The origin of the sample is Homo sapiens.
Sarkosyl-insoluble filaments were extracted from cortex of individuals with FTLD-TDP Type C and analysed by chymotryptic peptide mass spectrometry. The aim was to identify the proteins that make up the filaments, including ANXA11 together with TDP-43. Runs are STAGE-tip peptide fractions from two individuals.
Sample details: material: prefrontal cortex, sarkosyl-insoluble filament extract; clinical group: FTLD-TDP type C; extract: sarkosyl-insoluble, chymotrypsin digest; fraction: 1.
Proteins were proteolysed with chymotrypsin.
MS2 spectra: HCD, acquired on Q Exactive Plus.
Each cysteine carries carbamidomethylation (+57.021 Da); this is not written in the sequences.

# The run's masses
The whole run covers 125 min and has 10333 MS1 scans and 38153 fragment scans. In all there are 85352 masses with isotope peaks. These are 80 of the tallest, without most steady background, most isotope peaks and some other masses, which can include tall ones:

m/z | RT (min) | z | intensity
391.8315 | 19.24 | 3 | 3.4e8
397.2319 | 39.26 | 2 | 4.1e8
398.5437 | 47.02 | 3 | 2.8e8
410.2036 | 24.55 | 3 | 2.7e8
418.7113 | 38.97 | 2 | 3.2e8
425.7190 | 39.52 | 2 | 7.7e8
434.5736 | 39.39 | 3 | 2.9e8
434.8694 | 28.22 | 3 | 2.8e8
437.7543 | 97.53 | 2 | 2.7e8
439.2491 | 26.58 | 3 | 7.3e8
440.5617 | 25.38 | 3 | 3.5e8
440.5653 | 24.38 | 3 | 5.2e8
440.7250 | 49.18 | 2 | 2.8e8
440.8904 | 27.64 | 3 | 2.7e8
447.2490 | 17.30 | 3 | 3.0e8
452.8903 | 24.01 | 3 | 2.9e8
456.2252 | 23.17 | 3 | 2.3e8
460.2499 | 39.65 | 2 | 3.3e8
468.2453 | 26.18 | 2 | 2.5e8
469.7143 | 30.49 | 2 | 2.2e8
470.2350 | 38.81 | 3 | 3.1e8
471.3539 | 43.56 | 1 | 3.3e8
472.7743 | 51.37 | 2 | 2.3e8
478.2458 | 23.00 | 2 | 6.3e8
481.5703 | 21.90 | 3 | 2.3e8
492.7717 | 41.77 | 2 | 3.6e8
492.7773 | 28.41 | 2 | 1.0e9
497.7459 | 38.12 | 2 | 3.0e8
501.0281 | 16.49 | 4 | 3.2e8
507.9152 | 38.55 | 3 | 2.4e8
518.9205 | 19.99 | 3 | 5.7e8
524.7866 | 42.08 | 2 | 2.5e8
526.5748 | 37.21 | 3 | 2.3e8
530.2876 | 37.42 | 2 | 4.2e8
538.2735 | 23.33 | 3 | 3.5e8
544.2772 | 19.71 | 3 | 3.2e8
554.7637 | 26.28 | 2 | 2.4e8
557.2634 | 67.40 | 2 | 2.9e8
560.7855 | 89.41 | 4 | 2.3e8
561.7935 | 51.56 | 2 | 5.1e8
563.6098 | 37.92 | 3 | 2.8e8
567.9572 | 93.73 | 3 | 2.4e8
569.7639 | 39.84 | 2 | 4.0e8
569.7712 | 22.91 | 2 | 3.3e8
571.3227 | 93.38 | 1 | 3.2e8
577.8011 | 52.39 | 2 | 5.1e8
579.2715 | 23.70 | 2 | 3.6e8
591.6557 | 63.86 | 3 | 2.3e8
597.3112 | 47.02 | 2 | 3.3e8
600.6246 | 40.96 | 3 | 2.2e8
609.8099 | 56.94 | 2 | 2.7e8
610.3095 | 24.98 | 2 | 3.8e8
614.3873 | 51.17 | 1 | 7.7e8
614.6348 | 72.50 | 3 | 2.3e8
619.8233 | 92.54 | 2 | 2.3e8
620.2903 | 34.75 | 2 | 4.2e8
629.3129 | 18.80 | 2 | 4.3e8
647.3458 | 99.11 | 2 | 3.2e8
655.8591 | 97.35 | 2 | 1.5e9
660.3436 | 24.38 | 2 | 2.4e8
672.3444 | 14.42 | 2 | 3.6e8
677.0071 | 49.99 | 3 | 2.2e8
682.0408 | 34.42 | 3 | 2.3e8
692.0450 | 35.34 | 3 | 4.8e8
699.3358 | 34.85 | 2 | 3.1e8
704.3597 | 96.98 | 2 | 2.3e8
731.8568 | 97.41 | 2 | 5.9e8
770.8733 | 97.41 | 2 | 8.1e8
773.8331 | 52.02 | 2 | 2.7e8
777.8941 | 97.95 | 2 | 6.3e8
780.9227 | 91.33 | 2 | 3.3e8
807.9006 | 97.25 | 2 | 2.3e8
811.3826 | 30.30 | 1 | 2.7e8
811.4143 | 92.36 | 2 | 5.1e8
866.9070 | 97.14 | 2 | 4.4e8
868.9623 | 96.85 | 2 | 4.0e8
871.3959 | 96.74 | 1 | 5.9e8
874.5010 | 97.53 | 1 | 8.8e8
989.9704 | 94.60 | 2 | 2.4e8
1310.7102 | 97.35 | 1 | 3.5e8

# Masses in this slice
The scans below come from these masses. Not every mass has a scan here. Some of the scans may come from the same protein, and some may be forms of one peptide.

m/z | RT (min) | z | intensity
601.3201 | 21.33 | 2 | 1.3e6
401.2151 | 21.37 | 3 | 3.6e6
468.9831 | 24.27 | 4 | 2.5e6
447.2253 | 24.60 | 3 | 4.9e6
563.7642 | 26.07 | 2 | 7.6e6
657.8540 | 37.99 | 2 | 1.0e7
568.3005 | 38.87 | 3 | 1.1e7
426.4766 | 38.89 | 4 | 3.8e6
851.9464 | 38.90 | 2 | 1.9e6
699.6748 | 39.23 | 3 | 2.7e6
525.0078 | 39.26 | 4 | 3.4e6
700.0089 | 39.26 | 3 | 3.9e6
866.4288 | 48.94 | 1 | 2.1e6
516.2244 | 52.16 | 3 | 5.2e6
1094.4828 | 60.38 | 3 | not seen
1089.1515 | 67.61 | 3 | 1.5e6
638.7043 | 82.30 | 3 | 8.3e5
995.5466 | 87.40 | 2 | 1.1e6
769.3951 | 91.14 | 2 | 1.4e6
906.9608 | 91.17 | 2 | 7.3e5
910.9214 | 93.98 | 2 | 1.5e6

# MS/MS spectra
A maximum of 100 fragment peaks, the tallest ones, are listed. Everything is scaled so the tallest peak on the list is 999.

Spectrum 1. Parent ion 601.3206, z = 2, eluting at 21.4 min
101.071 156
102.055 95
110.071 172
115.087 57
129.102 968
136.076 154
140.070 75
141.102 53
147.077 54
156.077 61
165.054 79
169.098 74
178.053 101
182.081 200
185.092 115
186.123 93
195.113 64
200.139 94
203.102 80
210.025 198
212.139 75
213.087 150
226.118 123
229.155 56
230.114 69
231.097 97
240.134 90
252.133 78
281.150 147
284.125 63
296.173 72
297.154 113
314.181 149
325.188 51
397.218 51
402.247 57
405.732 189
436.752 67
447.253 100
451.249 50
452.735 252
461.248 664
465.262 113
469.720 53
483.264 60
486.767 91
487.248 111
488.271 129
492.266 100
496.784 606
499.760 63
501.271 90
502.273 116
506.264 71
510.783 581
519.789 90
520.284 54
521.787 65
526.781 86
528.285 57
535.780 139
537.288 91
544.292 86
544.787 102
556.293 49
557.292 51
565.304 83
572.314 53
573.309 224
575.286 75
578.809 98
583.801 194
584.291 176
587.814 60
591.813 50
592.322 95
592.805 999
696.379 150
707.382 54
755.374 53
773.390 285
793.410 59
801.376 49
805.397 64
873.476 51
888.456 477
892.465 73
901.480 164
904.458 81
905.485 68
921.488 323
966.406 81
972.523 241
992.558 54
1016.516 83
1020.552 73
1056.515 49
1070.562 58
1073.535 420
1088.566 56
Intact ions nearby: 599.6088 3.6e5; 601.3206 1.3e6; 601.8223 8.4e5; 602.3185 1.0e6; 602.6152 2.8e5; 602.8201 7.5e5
Leading candidate: KGQPREPQVY
Certainty: 99%
Not ruled out: nothing close
Source protein: Immunoglobulin gamma-1 heavy chain (P0DOX5) (or a close relative)
Explained peaks: 592.805 [parent-NH3 2+] | 461.248 [b8 2+] | 510.783 [b9 2+] | 888.456 [y7] | 1073.535 [y9] | 921.488 [b8] | 773.390 [y6-H2O] | 452.735 [b8-NH3 2+] | 182.081 [y1] | 101.071 [immonium Q] | 136.076 [immonium Y] | 696.379 [b6] | 314.181 [b3] | 281.150 [y2] | 226.118 [int(QP)] | 502.273 [b9-NH3 2+] | 297.154 [b3-NH3] | 102.055 [immonium E] | 186.123 [b2] | 1016.516 [y8] | 904.458 [b8-NH3] | 169.098 [b2-NH3] | 1020.552 [b9] | 296.173 [b3-H2O] | 506.264 [y4] | 499.760 [y8-H2O 2+] | 992.558 [a9] | 707.382 [int(PREPQV)] | 325.188 [int(PQV)] | 397.218 [b7 2+] | 1056.515 [y9-NH3]

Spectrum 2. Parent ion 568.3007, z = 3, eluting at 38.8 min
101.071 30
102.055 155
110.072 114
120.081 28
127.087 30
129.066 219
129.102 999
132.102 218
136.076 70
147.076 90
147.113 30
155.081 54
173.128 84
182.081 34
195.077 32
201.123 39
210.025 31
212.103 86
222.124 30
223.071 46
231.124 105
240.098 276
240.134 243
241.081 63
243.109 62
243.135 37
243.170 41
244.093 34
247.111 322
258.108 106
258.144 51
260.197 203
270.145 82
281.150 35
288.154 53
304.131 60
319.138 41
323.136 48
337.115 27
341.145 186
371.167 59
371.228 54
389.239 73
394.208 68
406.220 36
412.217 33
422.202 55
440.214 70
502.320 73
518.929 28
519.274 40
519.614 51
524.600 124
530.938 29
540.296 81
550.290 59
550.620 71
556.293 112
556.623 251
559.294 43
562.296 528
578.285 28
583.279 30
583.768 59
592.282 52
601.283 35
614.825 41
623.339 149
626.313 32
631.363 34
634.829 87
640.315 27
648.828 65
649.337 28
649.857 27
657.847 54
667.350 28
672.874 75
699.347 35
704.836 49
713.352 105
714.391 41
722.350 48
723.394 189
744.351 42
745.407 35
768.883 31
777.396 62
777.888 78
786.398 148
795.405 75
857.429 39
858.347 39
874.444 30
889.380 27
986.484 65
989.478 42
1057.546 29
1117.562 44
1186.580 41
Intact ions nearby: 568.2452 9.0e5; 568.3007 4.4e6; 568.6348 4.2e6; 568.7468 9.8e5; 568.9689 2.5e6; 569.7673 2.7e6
Leading candidate: EQTVKKDENEIEKL
Certainty: 99%
Not ruled out: nothing close
Source protein: Structural maintenance of chromosomes protein 1A (SMC1A, Q14683)
Explained peaks: 562.296 [parent-H2O 3+] | 240.098 [b2-H2O] | 240.134 [int(EK-H2O)] | 132.102 [y1] | 260.197 [y2] | 723.394 [y12 2+] | 341.145 [b3-H2O] | 102.055 [a1] | 623.339 [y10 2+] | 786.398 [b13 2+] | 258.108 [b2] | 713.352 [b12-H2O 2+] | 173.128 [int(TV-CO)] | 777.888 [b13-NH3 2+] | 672.874 [y11 2+] | 389.239 [y3] | 502.320 [y4] | 440.214 [b4-H2O] | 648.828 [b11-H2O 2+] | 241.081 [b2-NH3] | 777.396 [b13-H2O 2+] | 550.290 [y9-H2O 2+] | 371.228 [y3-H2O] | 592.282 [b10-H2O 2+] | 258.144 [int(EK)] | 722.350 [b12 2+] | 1117.562 [y9] | 559.294 [y9 2+] | 989.478 [y8] | 714.391 [y12-H2O 2+] | 614.825 [y10-NH3 2+] | 243.170 [y2-NH3] | 201.123 [int(TV)] | 857.429 [y7-NH3] | 243.135 [int(EI)] | 406.220 [b7-H2O 2+] | 745.407 [y6] | 601.283 [b10 2+] | 631.363 [y5] | 244.093 [int(EN)] | 101.071 [immonium Q] | 874.444 [y7]

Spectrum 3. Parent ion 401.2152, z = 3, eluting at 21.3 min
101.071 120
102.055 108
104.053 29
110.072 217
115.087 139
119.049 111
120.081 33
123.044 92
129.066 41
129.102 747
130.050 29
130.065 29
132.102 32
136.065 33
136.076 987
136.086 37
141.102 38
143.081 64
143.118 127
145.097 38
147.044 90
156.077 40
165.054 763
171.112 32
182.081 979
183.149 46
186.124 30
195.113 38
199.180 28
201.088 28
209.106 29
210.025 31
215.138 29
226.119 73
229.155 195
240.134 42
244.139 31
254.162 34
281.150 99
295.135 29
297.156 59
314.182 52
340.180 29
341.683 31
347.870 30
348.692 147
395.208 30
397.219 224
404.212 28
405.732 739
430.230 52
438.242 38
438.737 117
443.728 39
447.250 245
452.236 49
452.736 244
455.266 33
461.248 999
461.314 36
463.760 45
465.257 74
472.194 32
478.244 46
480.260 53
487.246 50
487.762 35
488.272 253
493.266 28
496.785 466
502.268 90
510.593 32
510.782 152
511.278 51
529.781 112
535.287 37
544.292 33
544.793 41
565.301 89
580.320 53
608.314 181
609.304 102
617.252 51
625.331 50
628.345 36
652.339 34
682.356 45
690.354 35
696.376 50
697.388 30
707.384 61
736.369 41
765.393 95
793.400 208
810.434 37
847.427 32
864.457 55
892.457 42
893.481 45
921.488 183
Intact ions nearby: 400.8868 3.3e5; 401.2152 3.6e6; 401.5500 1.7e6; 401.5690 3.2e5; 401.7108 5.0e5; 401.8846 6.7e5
Same neutral mass as scan 1, in a different charge state and at about the same time. Shared peaks include that scan's b3, b6, b7 2+, b8, b8 2+, b9 2+, y1 and y2.
Leading candidate: KGQPREPQVY
Certainty: 99%
Not ruled out: nothing close
Source protein: Immunoglobulin gamma-1 heavy chain (P0DOX5) (or a close relative)
Explained peaks: 461.248 [b8 2+] | 136.076 [immonium Y] | 182.081 [y1] | 452.736 [b8-NH3 2+] | 397.219 [b7 2+] | 921.488 [b8] | 608.314 [int(PREPQ)] | 510.782 [b9 2+] | 348.692 [b6 2+] | 101.071 [immonium Q] | 102.055 [immonium E] | 281.150 [y2] | 502.268 [b9-NH3 2+] | 707.384 [int(PREPQV)] | 297.156 [b3-NH3] | 314.182 [b3] | 696.376 [b6] | 395.208 [parent-H2O 3+] | 186.124 [b2] | 340.180 [b6-NH3 2+]

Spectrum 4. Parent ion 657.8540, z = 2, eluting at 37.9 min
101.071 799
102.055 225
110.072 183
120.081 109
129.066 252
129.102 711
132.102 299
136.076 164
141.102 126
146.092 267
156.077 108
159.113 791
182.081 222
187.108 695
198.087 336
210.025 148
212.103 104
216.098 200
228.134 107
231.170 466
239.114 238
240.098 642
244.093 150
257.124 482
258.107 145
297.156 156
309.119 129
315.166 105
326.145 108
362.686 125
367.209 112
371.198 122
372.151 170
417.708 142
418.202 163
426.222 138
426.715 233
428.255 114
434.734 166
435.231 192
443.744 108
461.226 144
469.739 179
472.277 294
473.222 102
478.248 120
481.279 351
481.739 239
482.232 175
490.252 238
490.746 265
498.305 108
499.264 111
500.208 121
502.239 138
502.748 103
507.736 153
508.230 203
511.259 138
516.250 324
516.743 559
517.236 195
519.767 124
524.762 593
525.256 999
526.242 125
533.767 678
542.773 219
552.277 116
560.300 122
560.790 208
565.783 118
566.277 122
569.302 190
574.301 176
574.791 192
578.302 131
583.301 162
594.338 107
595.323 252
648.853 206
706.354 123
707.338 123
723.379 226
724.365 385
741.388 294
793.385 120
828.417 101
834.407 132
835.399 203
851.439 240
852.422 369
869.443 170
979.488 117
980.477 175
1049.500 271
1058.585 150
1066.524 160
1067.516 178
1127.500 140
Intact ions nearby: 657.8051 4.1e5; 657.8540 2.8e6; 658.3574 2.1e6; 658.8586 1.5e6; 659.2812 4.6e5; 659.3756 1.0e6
Leading candidate: QQKLNEQQSVL
Certainty: 99%
Not ruled out: nothing close
Source protein: Structural maintenance of chromosomes protein 1A (SMC1A, Q14683)
Explained peaks: 101.071 [a1] | 533.767 [b9-H2O 2+] | 240.098 [b2-NH3] | 257.124 [b2] | 231.170 [y2] | 724.365 [b6-NH3] | 852.422 [b7-NH3] | 481.279 [b4-NH3] | 132.102 [y1] | 741.388 [b6] | 490.746 [b8-NH3 2+] | 595.323 [b5-NH3] | 851.439 [b7-H2O] | 239.114 [b2-H2O] | 490.252 [b8-H2O 2+] | 426.715 [b7-NH3 2+] | 723.379 [b6-H2O] | 102.055 [immonium E] | 542.773 [b9 2+] | 648.853 [parent-H2O 2+] | 435.231 [b7 2+] | 1067.516 [b9-NH3] | 980.477 [b8-NH3] | 372.151 [int(NEQ)] | 869.443 [b7] | 583.301 [b10-H2O 2+] | 1066.524 [b9-H2O] | 297.156 [int(QSV-H2O)] | 1058.585 [y9] | 426.222 [b7-H2O 2+] | 362.686 [b6-NH3 2+] | 371.198 [b6 2+] | 500.208 [int(NEQQ)] | 979.488 [b8-H2O] | 428.255 [y4-H2O] | 367.209 [b3-H2O] | 498.305 [b4] | 594.338 [b5-H2O] | 315.166 [int(QSV)]

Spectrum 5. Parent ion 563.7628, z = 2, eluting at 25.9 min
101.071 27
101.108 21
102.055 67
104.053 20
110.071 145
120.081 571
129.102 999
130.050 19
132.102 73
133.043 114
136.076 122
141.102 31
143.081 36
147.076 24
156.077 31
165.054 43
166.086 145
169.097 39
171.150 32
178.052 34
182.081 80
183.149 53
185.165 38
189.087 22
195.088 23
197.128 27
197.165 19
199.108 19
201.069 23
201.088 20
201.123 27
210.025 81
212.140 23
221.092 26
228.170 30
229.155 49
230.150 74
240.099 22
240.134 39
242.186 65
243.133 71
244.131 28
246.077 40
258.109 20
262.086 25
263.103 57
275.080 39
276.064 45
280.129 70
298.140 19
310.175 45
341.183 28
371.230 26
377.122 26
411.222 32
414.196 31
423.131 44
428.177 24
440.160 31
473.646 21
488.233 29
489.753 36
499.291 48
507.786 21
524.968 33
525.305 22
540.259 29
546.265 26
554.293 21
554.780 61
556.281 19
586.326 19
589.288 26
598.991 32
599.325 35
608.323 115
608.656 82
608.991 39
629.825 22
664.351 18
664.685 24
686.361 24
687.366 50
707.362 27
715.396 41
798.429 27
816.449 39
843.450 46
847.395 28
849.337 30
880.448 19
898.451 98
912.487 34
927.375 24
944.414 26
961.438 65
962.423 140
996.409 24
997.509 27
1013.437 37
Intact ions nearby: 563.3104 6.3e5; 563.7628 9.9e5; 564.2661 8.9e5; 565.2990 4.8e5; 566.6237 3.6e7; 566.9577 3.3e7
Leading candidate: IKEQSTCNF
Certainty: 99%
Not ruled out: nothing close
Source protein: Structural maintenance of chromosomes protein 1A (SMC1A, Q14683)
Explained peaks: 120.081 [immonium F] | 166.086 [y1] | 133.043 [immonium C(cam)] | 280.129 [y2] | 102.055 [immonium E] | 242.186 [b2] | 961.438 [b8] | 263.103 [y2-NH3] | 687.366 [b6] | 499.291 [b4] | 423.131 [y3-NH3] | 1013.437 [y8] | 440.160 [y3] | 847.395 [b7] | 101.071 [immonium Q] | 371.230 [b3] | 944.414 [b8-NH3] | 996.409 [y8-NH3] | 101.108 [immonium K] | 586.326 [b5]

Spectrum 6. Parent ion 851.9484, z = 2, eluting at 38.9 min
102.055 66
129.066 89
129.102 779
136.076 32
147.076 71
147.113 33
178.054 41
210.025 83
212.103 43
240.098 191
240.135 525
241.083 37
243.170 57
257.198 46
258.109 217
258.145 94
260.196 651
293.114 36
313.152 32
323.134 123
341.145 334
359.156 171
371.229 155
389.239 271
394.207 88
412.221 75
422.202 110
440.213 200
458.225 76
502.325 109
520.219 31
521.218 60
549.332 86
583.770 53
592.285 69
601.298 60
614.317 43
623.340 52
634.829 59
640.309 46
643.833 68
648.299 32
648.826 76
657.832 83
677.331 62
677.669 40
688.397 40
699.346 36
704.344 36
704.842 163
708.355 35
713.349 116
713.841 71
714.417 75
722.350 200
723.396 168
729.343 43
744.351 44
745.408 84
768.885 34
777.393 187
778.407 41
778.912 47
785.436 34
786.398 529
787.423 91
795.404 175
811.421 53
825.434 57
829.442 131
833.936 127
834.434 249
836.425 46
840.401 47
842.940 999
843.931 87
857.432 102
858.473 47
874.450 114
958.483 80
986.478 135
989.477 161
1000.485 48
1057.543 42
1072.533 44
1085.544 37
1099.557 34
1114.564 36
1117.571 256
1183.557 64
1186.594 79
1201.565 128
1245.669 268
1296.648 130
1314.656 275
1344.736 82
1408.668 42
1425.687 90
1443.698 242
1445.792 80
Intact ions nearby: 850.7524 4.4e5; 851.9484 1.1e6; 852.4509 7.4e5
Same neutral mass as scan 2, at another charge and at about the same time. Shared peaks include that scan's y3, y4, y6, y7, y8, y9, y10 2+ and y12 2+.
Leading candidate: EQTVKKDENEIEKL
Certainty: 99%
Not ruled out: nothing close
Source protein: Structural maintenance of chromosomes protein 1A (SMC1A, Q14683)
Explained peaks: 842.940 [parent-H2O 2+] | 260.196 [y2] | 786.398 [b13 2+] | 240.135 [int(EK-H2O)] | 341.145 [b3-H2O] | 1314.656 [b11] | 389.239 [y3] | 1245.669 [y10] | 1117.571 [y9] | 1443.698 [b12] | 258.109 [b2] | 722.350 [b12 2+] | 440.213 [b4-H2O] | 240.098 [b2-H2O] | 777.393 [b13-H2O 2+] | 359.156 [b3] | 723.396 [y12 2+] | 989.477 [y8] | 371.229 [y3-H2O] | 829.442 [b7] | 1296.648 [b11-H2O] | 1201.565 [b10] | 713.349 [b12-H2O 2+] | 874.450 [y7] | 502.325 [y4] | 857.432 [y7-NH3] | 258.145 [int(EK)] | 787.423 [y13 2+] | 1425.687 [b12-H2O] | 745.408 [y6] | 657.832 [b11 2+] | 1344.736 [y11] | 1445.792 [y12] | 958.483 [b8] | 458.225 [b4] | 648.826 [b11-H2O 2+] | 714.417 [b6] | 713.841 [b12-NH3 2+] | 592.285 [b10-H2O 2+] | 102.055 [a1] | 1183.557 [b10-H2O] | 243.170 [y2-NH3] | 811.421 [b7-H2O] | 623.340 [y10 2+] | 778.912 [y13-NH3 2+] | 257.198 [int(KK)] | 1072.533 [b9] | 241.083 [b2-NH3] | 1099.557 [y9-H2O]

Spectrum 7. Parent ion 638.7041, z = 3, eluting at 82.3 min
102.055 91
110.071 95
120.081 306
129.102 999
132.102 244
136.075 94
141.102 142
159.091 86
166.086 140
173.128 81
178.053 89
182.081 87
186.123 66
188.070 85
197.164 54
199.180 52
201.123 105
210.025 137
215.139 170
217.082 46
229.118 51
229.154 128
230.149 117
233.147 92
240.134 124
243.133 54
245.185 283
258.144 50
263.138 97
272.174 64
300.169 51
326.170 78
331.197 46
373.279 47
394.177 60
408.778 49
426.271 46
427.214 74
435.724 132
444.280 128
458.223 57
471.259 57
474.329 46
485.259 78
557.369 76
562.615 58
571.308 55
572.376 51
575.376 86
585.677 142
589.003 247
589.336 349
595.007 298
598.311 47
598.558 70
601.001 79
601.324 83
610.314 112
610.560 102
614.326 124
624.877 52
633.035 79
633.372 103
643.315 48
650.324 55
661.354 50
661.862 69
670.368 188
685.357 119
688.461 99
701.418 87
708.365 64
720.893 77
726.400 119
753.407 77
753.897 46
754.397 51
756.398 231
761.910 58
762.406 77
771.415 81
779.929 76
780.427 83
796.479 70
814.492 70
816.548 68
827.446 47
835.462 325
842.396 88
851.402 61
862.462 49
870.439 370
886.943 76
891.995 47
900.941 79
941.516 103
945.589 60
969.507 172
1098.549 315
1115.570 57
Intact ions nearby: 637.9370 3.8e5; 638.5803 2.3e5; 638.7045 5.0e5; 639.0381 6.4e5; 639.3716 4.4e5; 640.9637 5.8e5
Leading candidate: LNRTEAANVEKITTKLL
Certainty: 99%
Not ruled out: nothing close
Source protein: Regulator of nonsense transcripts 1 (UPF1, Q92900)
Explained peaks: 870.439 [b8] | 835.462 [b15 2+] | 1098.549 [b10] | 245.185 [y2] | 132.102 [y1] | 756.398 [b7] | 670.368 [b12 2+] | 969.507 [b9] | 435.724 [b8 2+] | 444.280 [int(KITT)] | 229.154 [y4-NH3 2+] | 614.326 [b5] | 685.357 [b6] | 941.516 [a9] | 633.372 [parent-NH3 3+ isotope] | 688.461 [y6] | 102.055 [immonium E] | 575.376 [y5] | 771.415 [b14 2+] | 633.035 [parent-NH3 3+] | 485.259 [b9 2+] | 762.406 [b14-H2O 2+] | 720.893 [b13 2+] | 557.369 [y5-H2O] | 427.214 [b8-NH3 2+] | 661.862 [b12-NH3 2+] | 816.548 [y7] | 945.589 [y8] | 661.354 [b12-H2O 2+] | 408.778 [y7 2+] | 891.995 [b16 2+] | 373.279 [y3] | 331.197 [int(TTK)] | 474.329 [y4]

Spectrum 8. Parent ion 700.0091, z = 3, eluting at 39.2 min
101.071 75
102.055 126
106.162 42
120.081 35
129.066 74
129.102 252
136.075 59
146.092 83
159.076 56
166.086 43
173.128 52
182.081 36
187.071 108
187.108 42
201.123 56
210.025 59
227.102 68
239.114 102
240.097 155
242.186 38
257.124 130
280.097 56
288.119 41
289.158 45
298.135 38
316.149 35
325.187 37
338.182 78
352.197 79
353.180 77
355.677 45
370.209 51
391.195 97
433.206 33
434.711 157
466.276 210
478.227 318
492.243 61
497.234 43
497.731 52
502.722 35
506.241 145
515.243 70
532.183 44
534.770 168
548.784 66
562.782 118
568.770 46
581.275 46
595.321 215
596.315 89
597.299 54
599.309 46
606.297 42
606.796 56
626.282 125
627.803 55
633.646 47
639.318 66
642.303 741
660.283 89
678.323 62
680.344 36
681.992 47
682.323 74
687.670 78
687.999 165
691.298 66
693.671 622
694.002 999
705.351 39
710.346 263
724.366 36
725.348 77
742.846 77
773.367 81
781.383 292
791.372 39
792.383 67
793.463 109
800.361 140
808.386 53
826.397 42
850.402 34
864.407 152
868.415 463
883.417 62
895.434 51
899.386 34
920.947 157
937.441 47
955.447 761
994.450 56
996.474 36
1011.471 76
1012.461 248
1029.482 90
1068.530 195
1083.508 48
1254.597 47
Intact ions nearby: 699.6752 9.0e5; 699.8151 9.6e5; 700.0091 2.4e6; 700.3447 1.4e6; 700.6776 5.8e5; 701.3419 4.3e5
Leading candidate: QQLKDETGELSSADEKRY at M+1
Certainty: 99%
Not ruled out: nothing close
Source protein: Regulator of nonsense transcripts 1 (UPF1, Q92900)
Explained peaks: 694.002 [parent-NH3 3+] | 955.447 [y8] | 693.671 [parent-H2O 3+] | 868.415 [y7] | 478.227 [y8 2+] | 781.383 [y6] | 710.346 [y5] | 1012.461 [b9-NH3] | 595.321 [y4] | 466.276 [y3] | 1068.530 [y9] | 534.770 [y9 2+] | 920.947 [y16 2+] | 434.711 [y7 2+] | 240.097 [b2-NH3] | 864.407 [y15 2+] | 506.241 [b9-H2O 2+] | 800.361 [y14 2+] | 257.124 [b2] | 102.055 [immonium E] | 562.782 [b10-H2O 2+] | 187.071 [int(GE)] | 239.114 [b2-H2O] | 391.195 [y6 2+] | 1029.482 [b9] | 352.197 [b3-H2O] | 338.182 [y2] | 353.180 [b3-NH3] | 742.846 [y13 2+] | 725.348 [b6-NH3] | 1011.471 [b9-H2O] | 101.071 [a1] | 515.243 [b9 2+] | 883.417 [b8-NH3] | 678.323 [y12 2+] | 136.075 [immonium Y] | 159.076 [int(TG)] | 606.796 [b11-NH3 2+] | 201.123 [int(LS)] | 627.803 [y11 2+] | 173.128 [int(LS-CO)] | 370.209 [b3] | 937.441 [y8-H2O] | 1254.597 [y11] | 355.677 [y5 2+] | 289.158 [y4-H2O 2+] | 826.397 [b7-NH3] | 606.297 [b11-H2O 2+] | 288.119 [int(ETG)] | 242.186 [int(LK)] | 182.081 [y1] | 724.366 [b6-H2O] | 850.402 [y7-H2O]

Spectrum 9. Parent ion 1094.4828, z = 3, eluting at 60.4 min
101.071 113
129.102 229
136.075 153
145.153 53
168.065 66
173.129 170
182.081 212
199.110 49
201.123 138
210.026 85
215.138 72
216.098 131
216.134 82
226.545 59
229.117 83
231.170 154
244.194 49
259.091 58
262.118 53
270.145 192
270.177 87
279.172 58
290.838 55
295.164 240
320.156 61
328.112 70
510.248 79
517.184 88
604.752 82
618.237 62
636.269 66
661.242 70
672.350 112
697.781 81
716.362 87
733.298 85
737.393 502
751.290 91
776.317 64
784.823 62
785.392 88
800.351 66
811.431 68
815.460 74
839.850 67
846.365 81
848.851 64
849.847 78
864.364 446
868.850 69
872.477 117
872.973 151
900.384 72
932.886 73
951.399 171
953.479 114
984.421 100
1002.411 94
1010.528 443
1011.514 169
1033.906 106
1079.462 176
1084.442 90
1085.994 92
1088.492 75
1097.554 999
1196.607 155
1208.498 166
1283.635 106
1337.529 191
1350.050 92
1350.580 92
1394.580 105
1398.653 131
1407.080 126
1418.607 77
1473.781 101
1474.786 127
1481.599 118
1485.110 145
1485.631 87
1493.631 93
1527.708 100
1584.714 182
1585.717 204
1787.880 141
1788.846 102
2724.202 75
Leading candidate: SKGTM[Oxidation]DDISQEEGSSQGEDSVSGSQRISSIY at M+1
Certainty: 99%
Not ruled out: nothing close
Source protein: Structural maintenance of chromosomes protein 1A (SMC1A, Q14683)
Explained peaks: 1097.554 [y10] | 864.364 [b8] | 1010.528 [y9] | 295.164 [y2] | 182.081 [y1] | 1585.717 [y15 isotope] | 1337.529 [b12] | 1584.714 [y15] | 1079.462 [b10] | 951.399 [b9] | 173.129 [int(IS-CO)] | 1208.498 [b11] | 1196.607 [y11] | 136.075 [immonium Y] | 1485.110 [b29-NH3 2+] | 201.123 [int(IS)] | 1398.653 [y13] | 216.098 [int(SQ)] | 1481.599 [b14] | 101.071 [immonium Q] | 1033.906 [b20-H2O 2+] | 1283.635 [y12] | 1394.580 [b13] | 1527.708 [y14] | 1493.631 [b29 2+] | 1350.050 [b26 2+] | 751.290 [b7] | 229.117 [int(DI)] | 604.752 [b11 2+] | 216.134 [b2] | 697.781 [b13 2+] | 846.365 [b8-H2O] | 1088.492 [parent-NH3 3+] | 932.886 [b18-H2O 2+] | 868.850 [b17-NH3 2+] | 839.850 [b16-H2O 2+] | 636.269 [b6] | 848.851 [b16 2+] | 776.317 [b15-NH3 2+] | 784.823 [b15 2+] | 259.091 [int(EE)] | 199.110 [b2-NH3]

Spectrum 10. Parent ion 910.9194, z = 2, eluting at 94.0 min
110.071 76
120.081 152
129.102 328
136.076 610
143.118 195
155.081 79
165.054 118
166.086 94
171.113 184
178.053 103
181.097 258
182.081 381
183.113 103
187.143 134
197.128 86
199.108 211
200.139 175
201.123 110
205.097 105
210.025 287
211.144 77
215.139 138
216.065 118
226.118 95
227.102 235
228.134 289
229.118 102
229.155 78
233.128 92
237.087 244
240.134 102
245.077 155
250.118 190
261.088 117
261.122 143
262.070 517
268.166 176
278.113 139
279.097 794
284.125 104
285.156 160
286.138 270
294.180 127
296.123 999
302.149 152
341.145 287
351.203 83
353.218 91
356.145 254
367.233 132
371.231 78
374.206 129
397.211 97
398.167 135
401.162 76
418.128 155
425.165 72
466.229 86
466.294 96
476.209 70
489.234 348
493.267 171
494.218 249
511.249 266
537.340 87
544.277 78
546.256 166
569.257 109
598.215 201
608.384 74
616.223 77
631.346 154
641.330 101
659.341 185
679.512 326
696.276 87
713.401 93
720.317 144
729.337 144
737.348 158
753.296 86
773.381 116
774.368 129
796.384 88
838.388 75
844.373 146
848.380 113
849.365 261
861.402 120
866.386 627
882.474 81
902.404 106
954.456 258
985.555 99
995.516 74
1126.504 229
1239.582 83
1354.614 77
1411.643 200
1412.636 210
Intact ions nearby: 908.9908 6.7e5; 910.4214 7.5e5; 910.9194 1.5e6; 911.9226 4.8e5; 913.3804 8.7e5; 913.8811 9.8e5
Leading candidate: LGPENPEEPYLDGINY at M+1
Certainty: 99%
Not ruled out: nothing close
Source protein: Structural maintenance of chromosomes protein 1A (SMC1A, Q14683)
Explained peaks: 296.123 [y2] | 279.097 [y2-NH3] | 866.386 [b8] | 136.076 [immonium Y] | 182.081 [y1] | 489.234 [int(PYLD)] | 341.145 [int(PEN)] | 286.138 [int(LDG)] | 511.249 [b5] | 849.365 [b8-NH3] | 954.456 [y8] | 356.145 [int(PEE)] | 494.218 [b5-NH3] | 1126.504 [b10] | 1412.636 [b13 isotope] | 1411.643 [b13] | 143.118 [a2] | 659.341 [int(PYLDGI)] | 171.113 [b2] | 268.166 [b3] | 546.256 [int(PYLDG)] | 285.156 [int(GIN)] | 737.348 [b7] | 720.317 [b7-NH3] | 278.113 [y2-H2O] | 398.167 [int(GPEN)] | 374.206 [int(PYL)] | 848.380 [b8-H2O] | 284.125 [int(GPE)] | 397.211 [b4] | 466.229 [y4] | 1239.582 [b11] | 1354.614 [b12] | 838.388 [a8]

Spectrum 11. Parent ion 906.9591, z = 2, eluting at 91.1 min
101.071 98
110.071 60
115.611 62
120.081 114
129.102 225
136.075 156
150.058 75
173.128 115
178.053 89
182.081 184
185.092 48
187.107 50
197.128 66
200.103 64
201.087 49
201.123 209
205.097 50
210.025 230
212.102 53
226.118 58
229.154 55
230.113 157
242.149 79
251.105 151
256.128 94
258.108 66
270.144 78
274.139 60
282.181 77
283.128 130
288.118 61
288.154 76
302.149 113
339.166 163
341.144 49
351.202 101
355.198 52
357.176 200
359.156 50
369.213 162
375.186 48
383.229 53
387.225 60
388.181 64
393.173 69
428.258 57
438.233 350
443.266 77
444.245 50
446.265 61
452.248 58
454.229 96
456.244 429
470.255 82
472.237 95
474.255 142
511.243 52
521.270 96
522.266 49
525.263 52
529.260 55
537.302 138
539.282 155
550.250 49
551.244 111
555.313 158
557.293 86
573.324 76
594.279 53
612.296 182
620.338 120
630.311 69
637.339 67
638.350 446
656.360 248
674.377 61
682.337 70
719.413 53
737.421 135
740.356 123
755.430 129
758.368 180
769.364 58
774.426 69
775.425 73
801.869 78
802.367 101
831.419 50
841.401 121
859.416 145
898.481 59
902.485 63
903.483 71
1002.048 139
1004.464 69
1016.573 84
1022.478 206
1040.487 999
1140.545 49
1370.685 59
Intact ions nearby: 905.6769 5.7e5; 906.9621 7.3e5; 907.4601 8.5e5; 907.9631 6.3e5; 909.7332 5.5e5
Leading candidate: SLSSVVTVPSSSLGTQTY
Certainty: 90%
Not ruled out: nothing close
Source protein: Immunoglobulin gamma-1 heavy chain (P0DOX5) (or a close relative)
Explained peaks: 1040.487 [y10] | 456.244 [b5-H2O] | 656.360 [b7-H2O] | 201.123 [b2] | 1022.478 [y10-H2O] | 357.176 [b4-H2O] | 182.081 [y1] | 555.313 [b6-H2O] | 136.075 [immonium Y] | 474.255 [b5] | 283.128 [y2] | 755.430 [b8-H2O] | 173.128 [a2] | 551.244 [y5-H2O] | 101.071 [immonium Q] | 472.237 [int(PSSSL)] | 256.128 [int(SSV-H2O)] | 270.144 [b3-H2O] | 573.324 [b6] | 288.154 [b3] | 682.337 [y6] | 393.173 [y3-H2O] | 388.181 [int(GTQT)] | 674.377 [b7] | 387.225 [int(LSSV)] | 274.139 [int(SSV)] | 769.364 [y7] | 529.260 [int(PSSSLG)] | 359.156 [int(PSSS)] | 375.186 [b4]

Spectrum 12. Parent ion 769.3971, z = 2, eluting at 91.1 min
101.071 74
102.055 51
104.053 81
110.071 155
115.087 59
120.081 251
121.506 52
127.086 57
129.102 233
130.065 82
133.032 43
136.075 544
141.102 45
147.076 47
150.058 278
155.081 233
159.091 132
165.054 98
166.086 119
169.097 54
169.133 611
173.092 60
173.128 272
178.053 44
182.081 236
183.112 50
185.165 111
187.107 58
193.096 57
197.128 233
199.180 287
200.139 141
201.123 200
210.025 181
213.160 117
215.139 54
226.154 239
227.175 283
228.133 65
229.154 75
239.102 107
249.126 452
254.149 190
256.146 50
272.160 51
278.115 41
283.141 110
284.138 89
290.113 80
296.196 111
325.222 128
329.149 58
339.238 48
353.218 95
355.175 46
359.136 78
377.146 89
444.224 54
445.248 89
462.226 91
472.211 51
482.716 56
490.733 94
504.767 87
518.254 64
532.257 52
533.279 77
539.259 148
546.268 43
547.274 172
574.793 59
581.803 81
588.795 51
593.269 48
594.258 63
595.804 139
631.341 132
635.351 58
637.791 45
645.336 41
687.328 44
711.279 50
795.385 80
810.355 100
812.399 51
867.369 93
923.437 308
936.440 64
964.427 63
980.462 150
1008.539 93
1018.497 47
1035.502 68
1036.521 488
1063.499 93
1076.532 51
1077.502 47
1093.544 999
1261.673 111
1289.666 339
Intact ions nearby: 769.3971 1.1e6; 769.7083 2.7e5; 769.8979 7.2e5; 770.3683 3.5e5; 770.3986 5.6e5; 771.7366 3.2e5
Leading candidate: ILVGDHCQLGPVVM
Certainty: 99%
Not ruled out: nothing close
Source protein: Regulator of nonsense transcripts 1 (UPF1, Q92900)
Explained peaks: 1093.544 [b10] | 1036.521 [b9] | 249.126 [y2] | 1289.666 [b12] | 923.437 [b8] | 199.180 [a2] | 227.175 [b2] | 150.058 [y1] | 254.149 [int(GPV)] | 547.274 [b10 2+] | 110.071 [immonium H] | 595.804 [b11 2+] | 1261.673 [a12] | 296.196 [int(PVV)] | 353.218 [int(GPVV)] | 462.226 [b8 2+] | 445.248 [y4] | 104.053 [immonium M] | 795.385 [b7] | 101.071 [immonium Q] | 635.351 [b6] | 645.336 [b12 2+]

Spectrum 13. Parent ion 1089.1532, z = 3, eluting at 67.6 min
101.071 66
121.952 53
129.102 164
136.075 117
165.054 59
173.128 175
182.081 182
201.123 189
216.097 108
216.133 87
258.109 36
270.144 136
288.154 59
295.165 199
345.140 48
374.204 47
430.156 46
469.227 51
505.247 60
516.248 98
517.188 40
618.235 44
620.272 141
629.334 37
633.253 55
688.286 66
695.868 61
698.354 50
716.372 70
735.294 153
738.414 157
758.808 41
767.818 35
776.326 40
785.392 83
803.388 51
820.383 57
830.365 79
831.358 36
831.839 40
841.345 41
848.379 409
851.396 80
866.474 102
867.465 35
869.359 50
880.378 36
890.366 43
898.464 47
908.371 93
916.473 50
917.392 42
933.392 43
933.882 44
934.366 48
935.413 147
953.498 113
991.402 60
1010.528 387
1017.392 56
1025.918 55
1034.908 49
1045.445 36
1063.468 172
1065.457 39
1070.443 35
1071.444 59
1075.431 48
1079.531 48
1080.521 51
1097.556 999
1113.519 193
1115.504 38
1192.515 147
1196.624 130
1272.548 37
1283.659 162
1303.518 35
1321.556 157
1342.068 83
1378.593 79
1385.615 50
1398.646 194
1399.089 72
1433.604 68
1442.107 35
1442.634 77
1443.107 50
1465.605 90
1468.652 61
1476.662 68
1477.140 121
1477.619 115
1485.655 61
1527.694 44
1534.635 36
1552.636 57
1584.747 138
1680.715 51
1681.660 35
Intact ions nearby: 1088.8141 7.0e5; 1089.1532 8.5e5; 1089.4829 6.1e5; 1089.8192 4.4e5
Leading candidate: SKGTMDDISQEEGSSQGEDSVSGSQRISSIY at M+1
Certainty: 99%
Not ruled out: nothing close
Source protein: Structural maintenance of chromosomes protein 1A (SMC1A, Q14683)
Explained peaks: 1097.556 [y10] | 848.379 [b8] | 1010.528 [y9] | 295.165 [y2] | 201.123 [int(IS)] | 182.081 [y1] | 173.128 [int(IS-CO)] | 1063.468 [b10] | 1283.659 [y12] | 1321.556 [b12] | 738.414 [y6] | 735.294 [b7] | 935.413 [b9] | 1192.515 [b11] | 620.272 [b6] | 1584.747 [y15] | 270.144 [int(ISS-H2O)] | 1196.624 [y11] | 1477.140 [b29-NH3 2+] | 136.075 [immonium Y] | 953.498 [y8] | 216.097 [int(SQ)] | 866.474 [y7] | 1465.605 [b14] | 216.133 [b2] | 1342.068 [b26 2+] | 830.365 [b8-H2O] | 1378.593 [b13] | 1433.604 [b28-NH3 2+] | 101.071 [immonium Q] | 1485.655 [b29 2+] | 505.247 [b5] | 991.402 [b19 2+] | 288.154 [int(ISS)] | 1552.636 [b15] | 820.383 [a8] | 1025.918 [b20-H2O 2+] | 1680.715 [b16] | 1080.521 [y10-NH3] | 469.227 [y4] | 869.359 [b17 2+] | 1034.908 [b20 2+] | 345.140 [int(SQE)] | 1075.431 [b21-H2O 2+] | 1079.531 [y10-H2O] | 374.204 [b4] | 430.156 [int(QGED)] | 933.882 [b18 2+] | 917.392 [b9-H2O] | 831.839 [b16-H2O 2+] | 258.109 [int(QE)] | 1534.635 [b15-H2O] | 831.358 [b8-NH3] | 1045.445 [b10-H2O] | 767.818 [b15-H2O 2+] | 1442.107 [b28 2+]

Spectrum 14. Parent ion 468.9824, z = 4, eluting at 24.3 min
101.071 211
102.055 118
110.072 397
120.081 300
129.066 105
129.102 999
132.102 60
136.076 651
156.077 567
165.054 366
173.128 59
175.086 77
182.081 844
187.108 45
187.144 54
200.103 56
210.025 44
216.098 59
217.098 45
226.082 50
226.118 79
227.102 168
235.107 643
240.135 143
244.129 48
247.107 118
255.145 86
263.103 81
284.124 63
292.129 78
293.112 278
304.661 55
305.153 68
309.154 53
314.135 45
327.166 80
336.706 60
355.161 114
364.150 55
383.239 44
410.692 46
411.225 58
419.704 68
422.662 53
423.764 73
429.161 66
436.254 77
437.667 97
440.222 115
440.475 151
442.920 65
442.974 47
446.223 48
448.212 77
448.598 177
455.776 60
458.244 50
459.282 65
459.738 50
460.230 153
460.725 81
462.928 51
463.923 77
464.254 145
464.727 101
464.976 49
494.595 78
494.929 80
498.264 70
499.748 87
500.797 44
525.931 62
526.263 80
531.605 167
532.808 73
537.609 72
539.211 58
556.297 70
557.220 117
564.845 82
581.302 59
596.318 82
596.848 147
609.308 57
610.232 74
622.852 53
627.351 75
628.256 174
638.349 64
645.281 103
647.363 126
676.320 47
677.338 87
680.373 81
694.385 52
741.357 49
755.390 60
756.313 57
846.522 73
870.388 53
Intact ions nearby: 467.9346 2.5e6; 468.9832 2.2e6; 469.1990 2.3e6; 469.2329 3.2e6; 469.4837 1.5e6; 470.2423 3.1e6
Leading candidate: DFEKNQLKEDQDKVH
Certainty: 99%
Not ruled out: nothing close
Source protein: Structural maintenance of chromosomes protein 1A (SMC1A, Q14683)
Explained peaks: 235.107 [a2] | 156.077 [y1] | 110.072 [immonium H] | 120.081 [immonium F] | 101.071 [immonium Q] | 440.475 [y14 4+ isotope] | 102.055 [immonium E] | 440.222 [y14 4+] | 464.727 [parent-NH3 4+] | 499.748 [y8 2+] | 677.338 [y11 2+] | 255.145 [y2] | 263.103 [b2] | 494.929 [y12 3+ isotope] | 494.595 [y12 3+] | 537.609 [y13 3+] | 556.297 [y9 2+] | 498.264 [y4] | 305.153 [y5-NH3 2+] | 304.661 [y5-H2O 2+] | 364.150 [a3] | 870.388 [y7] | 741.357 [y6] | 464.976 [parent-NH3 4+ isotope] | 383.239 [y3]

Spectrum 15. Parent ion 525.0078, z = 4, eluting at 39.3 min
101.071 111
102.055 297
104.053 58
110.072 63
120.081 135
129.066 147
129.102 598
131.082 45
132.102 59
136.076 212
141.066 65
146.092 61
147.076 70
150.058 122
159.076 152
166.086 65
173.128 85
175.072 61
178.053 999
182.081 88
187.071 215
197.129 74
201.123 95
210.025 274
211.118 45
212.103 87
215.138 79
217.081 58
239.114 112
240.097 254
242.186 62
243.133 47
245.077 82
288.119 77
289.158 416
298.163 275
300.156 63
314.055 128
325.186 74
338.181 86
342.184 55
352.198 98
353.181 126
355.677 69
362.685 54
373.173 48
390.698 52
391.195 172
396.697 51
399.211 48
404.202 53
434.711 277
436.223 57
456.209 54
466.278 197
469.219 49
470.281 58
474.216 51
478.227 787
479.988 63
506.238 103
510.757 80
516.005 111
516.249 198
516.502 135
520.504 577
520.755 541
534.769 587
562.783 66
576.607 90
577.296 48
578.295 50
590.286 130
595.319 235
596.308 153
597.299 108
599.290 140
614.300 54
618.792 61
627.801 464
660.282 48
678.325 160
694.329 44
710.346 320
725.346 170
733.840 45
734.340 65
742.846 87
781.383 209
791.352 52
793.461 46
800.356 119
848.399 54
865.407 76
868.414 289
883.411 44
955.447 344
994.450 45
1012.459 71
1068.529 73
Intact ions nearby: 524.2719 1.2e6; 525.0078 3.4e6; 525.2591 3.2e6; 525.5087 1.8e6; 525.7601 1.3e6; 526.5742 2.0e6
Leading candidate: QQLKDETGELSSADEKRY
Certainty: 99%
Not ruled out: nothing close
Source protein: Regulator of nonsense transcripts 1 (UPF1, Q92900)
Explained peaks: 478.227 [y8 2+] | 534.769 [y9 2+] | 520.504 [parent-H2O 4+] | 520.755 [parent-NH3 4+] | 627.801 [y11 2+] | 289.158 [y4-H2O 2+] | 955.447 [y8] | 710.346 [y5] | 102.055 [immonium E] | 868.414 [y7] | 434.711 [y7 2+] | 298.163 [y4 2+] | 240.097 [b2-NH3] | 595.319 [y4] | 187.071 [int(GE)] | 136.076 [immonium Y] | 781.383 [y6] | 466.278 [y3] | 391.195 [y6 2+] | 725.346 [b6-NH3] | 678.325 [y12 2+] | 596.308 [b5-NH3] | 159.076 [int(TG)] | 599.290 [y10 2+] | 590.286 [y10-H2O 2+] | 353.181 [b3-NH3] | 800.356 [y14 2+] | 239.114 [b2-H2O] | 101.071 [a1] | 506.238 [b9-H2O 2+] | 352.198 [b3-H2O] | 201.123 [int(LS)] | 576.607 [y15 3+] | 182.081 [y1] | 742.846 [y13 2+] | 338.181 [y2] | 173.128 [int(LS-CO)] | 245.077 [int(DE)] | 215.138 [int(EL-CO)] | 288.119 [int(ETG)] | 1068.529 [y9] | 1012.459 [b9-NH3] | 147.076 [int(SS-CO)] | 355.677 [y5 2+] | 562.783 [b10-H2O 2+] | 734.340 [y13-NH3 2+] | 141.066 [int(TG-H2O)] | 300.156 [int(GEL)] | 242.186 [int(LK)] | 618.792 [y11-H2O 2+] | 175.072 [int(SS)] | 217.081 [int(DE-CO)] | 362.685 [b6-H2O 2+] | 614.300 [y16 3+] | 791.352 [y14-H2O 2+] | 474.216 [int(KDET)] | 578.295 [y4-NH3] | 469.219 [y8-H2O 2+] | 373.173 [int(KDE)] | 243.133 [int(EL)] | 733.840 [y13-H2O 2+] | 131.082 [int(TG-CO)] | 883.411 [b8-NH3]

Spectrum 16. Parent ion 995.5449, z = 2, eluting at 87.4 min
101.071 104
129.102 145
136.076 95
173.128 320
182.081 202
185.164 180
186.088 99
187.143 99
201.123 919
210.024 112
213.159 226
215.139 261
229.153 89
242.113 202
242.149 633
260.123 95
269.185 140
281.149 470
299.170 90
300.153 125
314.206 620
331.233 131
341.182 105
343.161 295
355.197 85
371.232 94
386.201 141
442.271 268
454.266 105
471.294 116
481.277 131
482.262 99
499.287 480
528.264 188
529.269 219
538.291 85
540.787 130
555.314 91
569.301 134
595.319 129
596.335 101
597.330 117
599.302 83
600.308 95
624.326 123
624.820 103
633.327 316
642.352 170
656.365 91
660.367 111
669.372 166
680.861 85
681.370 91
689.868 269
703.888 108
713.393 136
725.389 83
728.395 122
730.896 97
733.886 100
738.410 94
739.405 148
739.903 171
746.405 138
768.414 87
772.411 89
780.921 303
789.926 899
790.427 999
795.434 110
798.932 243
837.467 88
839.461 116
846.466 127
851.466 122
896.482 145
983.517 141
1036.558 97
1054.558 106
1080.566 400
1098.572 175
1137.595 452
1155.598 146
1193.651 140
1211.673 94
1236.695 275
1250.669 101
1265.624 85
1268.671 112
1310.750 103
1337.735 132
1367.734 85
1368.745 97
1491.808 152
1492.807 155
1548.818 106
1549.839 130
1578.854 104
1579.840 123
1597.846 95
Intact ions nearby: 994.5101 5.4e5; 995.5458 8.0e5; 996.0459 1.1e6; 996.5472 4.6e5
Leading candidate: SLIQGPPGTGKTVTSATIVY
Certainty: 99%
Not ruled out: nothing close
Source protein: Regulator of nonsense transcripts 1 (UPF1, Q92900)
Explained peaks: 790.427 [b17-NH3 2+] | 201.123 [b2] | 789.926 [b17-H2O 2+] | 242.149 [int(IQ)] | 314.206 [b3] | 499.287 [b5] | 281.149 [y2] | 173.128 [a2] | 1236.695 [b13] | 442.271 [b4] | 215.139 [int(TI)] | 798.932 [b17 2+] | 213.159 [int(IV)] | 182.081 [y1] | 242.113 [int(TSA-H2O)] | 185.164 [int(IV-CO)] | 739.903 [b16-NH3 2+] | 669.372 [b14 2+] | 1492.807 [y15 isotope] | 1491.808 [y15] | 739.405 [b16-H2O 2+] | 896.482 [b19-NH3 2+] | 746.405 [y15 2+] | 1337.735 [b14] | 481.277 [b5-H2O] | 846.466 [b18-H2O 2+] | 1579.840 [b17-NH3] | 851.466 [b9] | 471.294 [a5] | 660.367 [b14-H2O 2+] | 703.888 [b15-H2O 2+] | 1548.818 [y16] | 1578.854 [b17-H2O] | 101.071 [immonium Q] | 596.335 [b6] | 187.143 [int(TI-CO)] | 186.088 [int(QG)] | 482.262 [b5-NH3] | 136.076 [immonium Y] | 260.123 [int(TSA)] | 299.170 [int(IQG)]

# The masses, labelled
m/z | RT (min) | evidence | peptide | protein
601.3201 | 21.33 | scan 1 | KGQPREPQVY | Immunoglobulin gamma-1 heavy chain (P0DOX5) (or a close relative)
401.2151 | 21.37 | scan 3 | KGQPREPQVY | Immunoglobulin gamma-1 heavy chain (P0DOX5) (or a close relative)
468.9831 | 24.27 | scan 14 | DFEKNQLKEDQDKVH | SMC1A
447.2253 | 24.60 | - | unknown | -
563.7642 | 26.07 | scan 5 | IKEQSTCNF | SMC1A
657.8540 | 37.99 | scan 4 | QQKLNEQQSVL | SMC1A
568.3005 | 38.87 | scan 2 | EQTVKKDENEIEKL | SMC1A
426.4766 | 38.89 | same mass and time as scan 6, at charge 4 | EQTVKKDENEIEKL | SMC1A
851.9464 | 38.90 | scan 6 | EQTVKKDENEIEKL | SMC1A
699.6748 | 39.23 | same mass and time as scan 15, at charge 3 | QQLKDETGELSSADEKRY | UPF1
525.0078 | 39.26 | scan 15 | QQLKDETGELSSADEKRY | UPF1
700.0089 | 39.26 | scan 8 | QQLKDETGELSSADEKRY at M+1 | UPF1
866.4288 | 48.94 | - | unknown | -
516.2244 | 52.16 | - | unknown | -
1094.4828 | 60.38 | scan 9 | SKGTM[Oxidation]DDISQEEGSSQGEDSVSGSQRISSIY at M+1 | SMC1A
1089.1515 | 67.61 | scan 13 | SKGTMDDISQEEGSSQGEDSVSGSQRISSIY at M+1 | SMC1A
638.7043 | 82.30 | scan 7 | LNRTEAANVEKITTKLL | UPF1
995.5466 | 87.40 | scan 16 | SLIQGPPGTGKTVTSATIVY | UPF1
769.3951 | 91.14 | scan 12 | ILVGDHCQLGPVVM | UPF1
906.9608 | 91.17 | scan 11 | SLSSVVTVPSSSLGTQTY | Immunoglobulin gamma-1 heavy chain (P0DOX5) (or a close relative)
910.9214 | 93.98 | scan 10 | LGPENPEEPYLDGINY at M+1 | SMC1A

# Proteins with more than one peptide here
- Scans 1, 3 and 11: 2 peptides of Immunoglobulin gamma-1 heavy chain (P0DOX5). These scans cover residues 183-200 and 342-351 of its 449 residues. Each could also come from a close relative.
- Scans 2, 4, 5, 6, 9, 10, 13 and 14: 6 peptides of Structural maintenance of chromosomes protein 1A (SMC1A, Q14683). These scans cover residues 822-836, 839-852, 943-973, 1007-1017, 1098-1113 and 1174-1182 of its 1233 residues.
- Scans 7, 8, 12, 15 and 16: 4 peptides of Regulator of nonsense transcripts 1 (UPF1, Q92900). These scans cover residues 499-518, 589-606, 669-682 and 776-792 of its 1129 residues.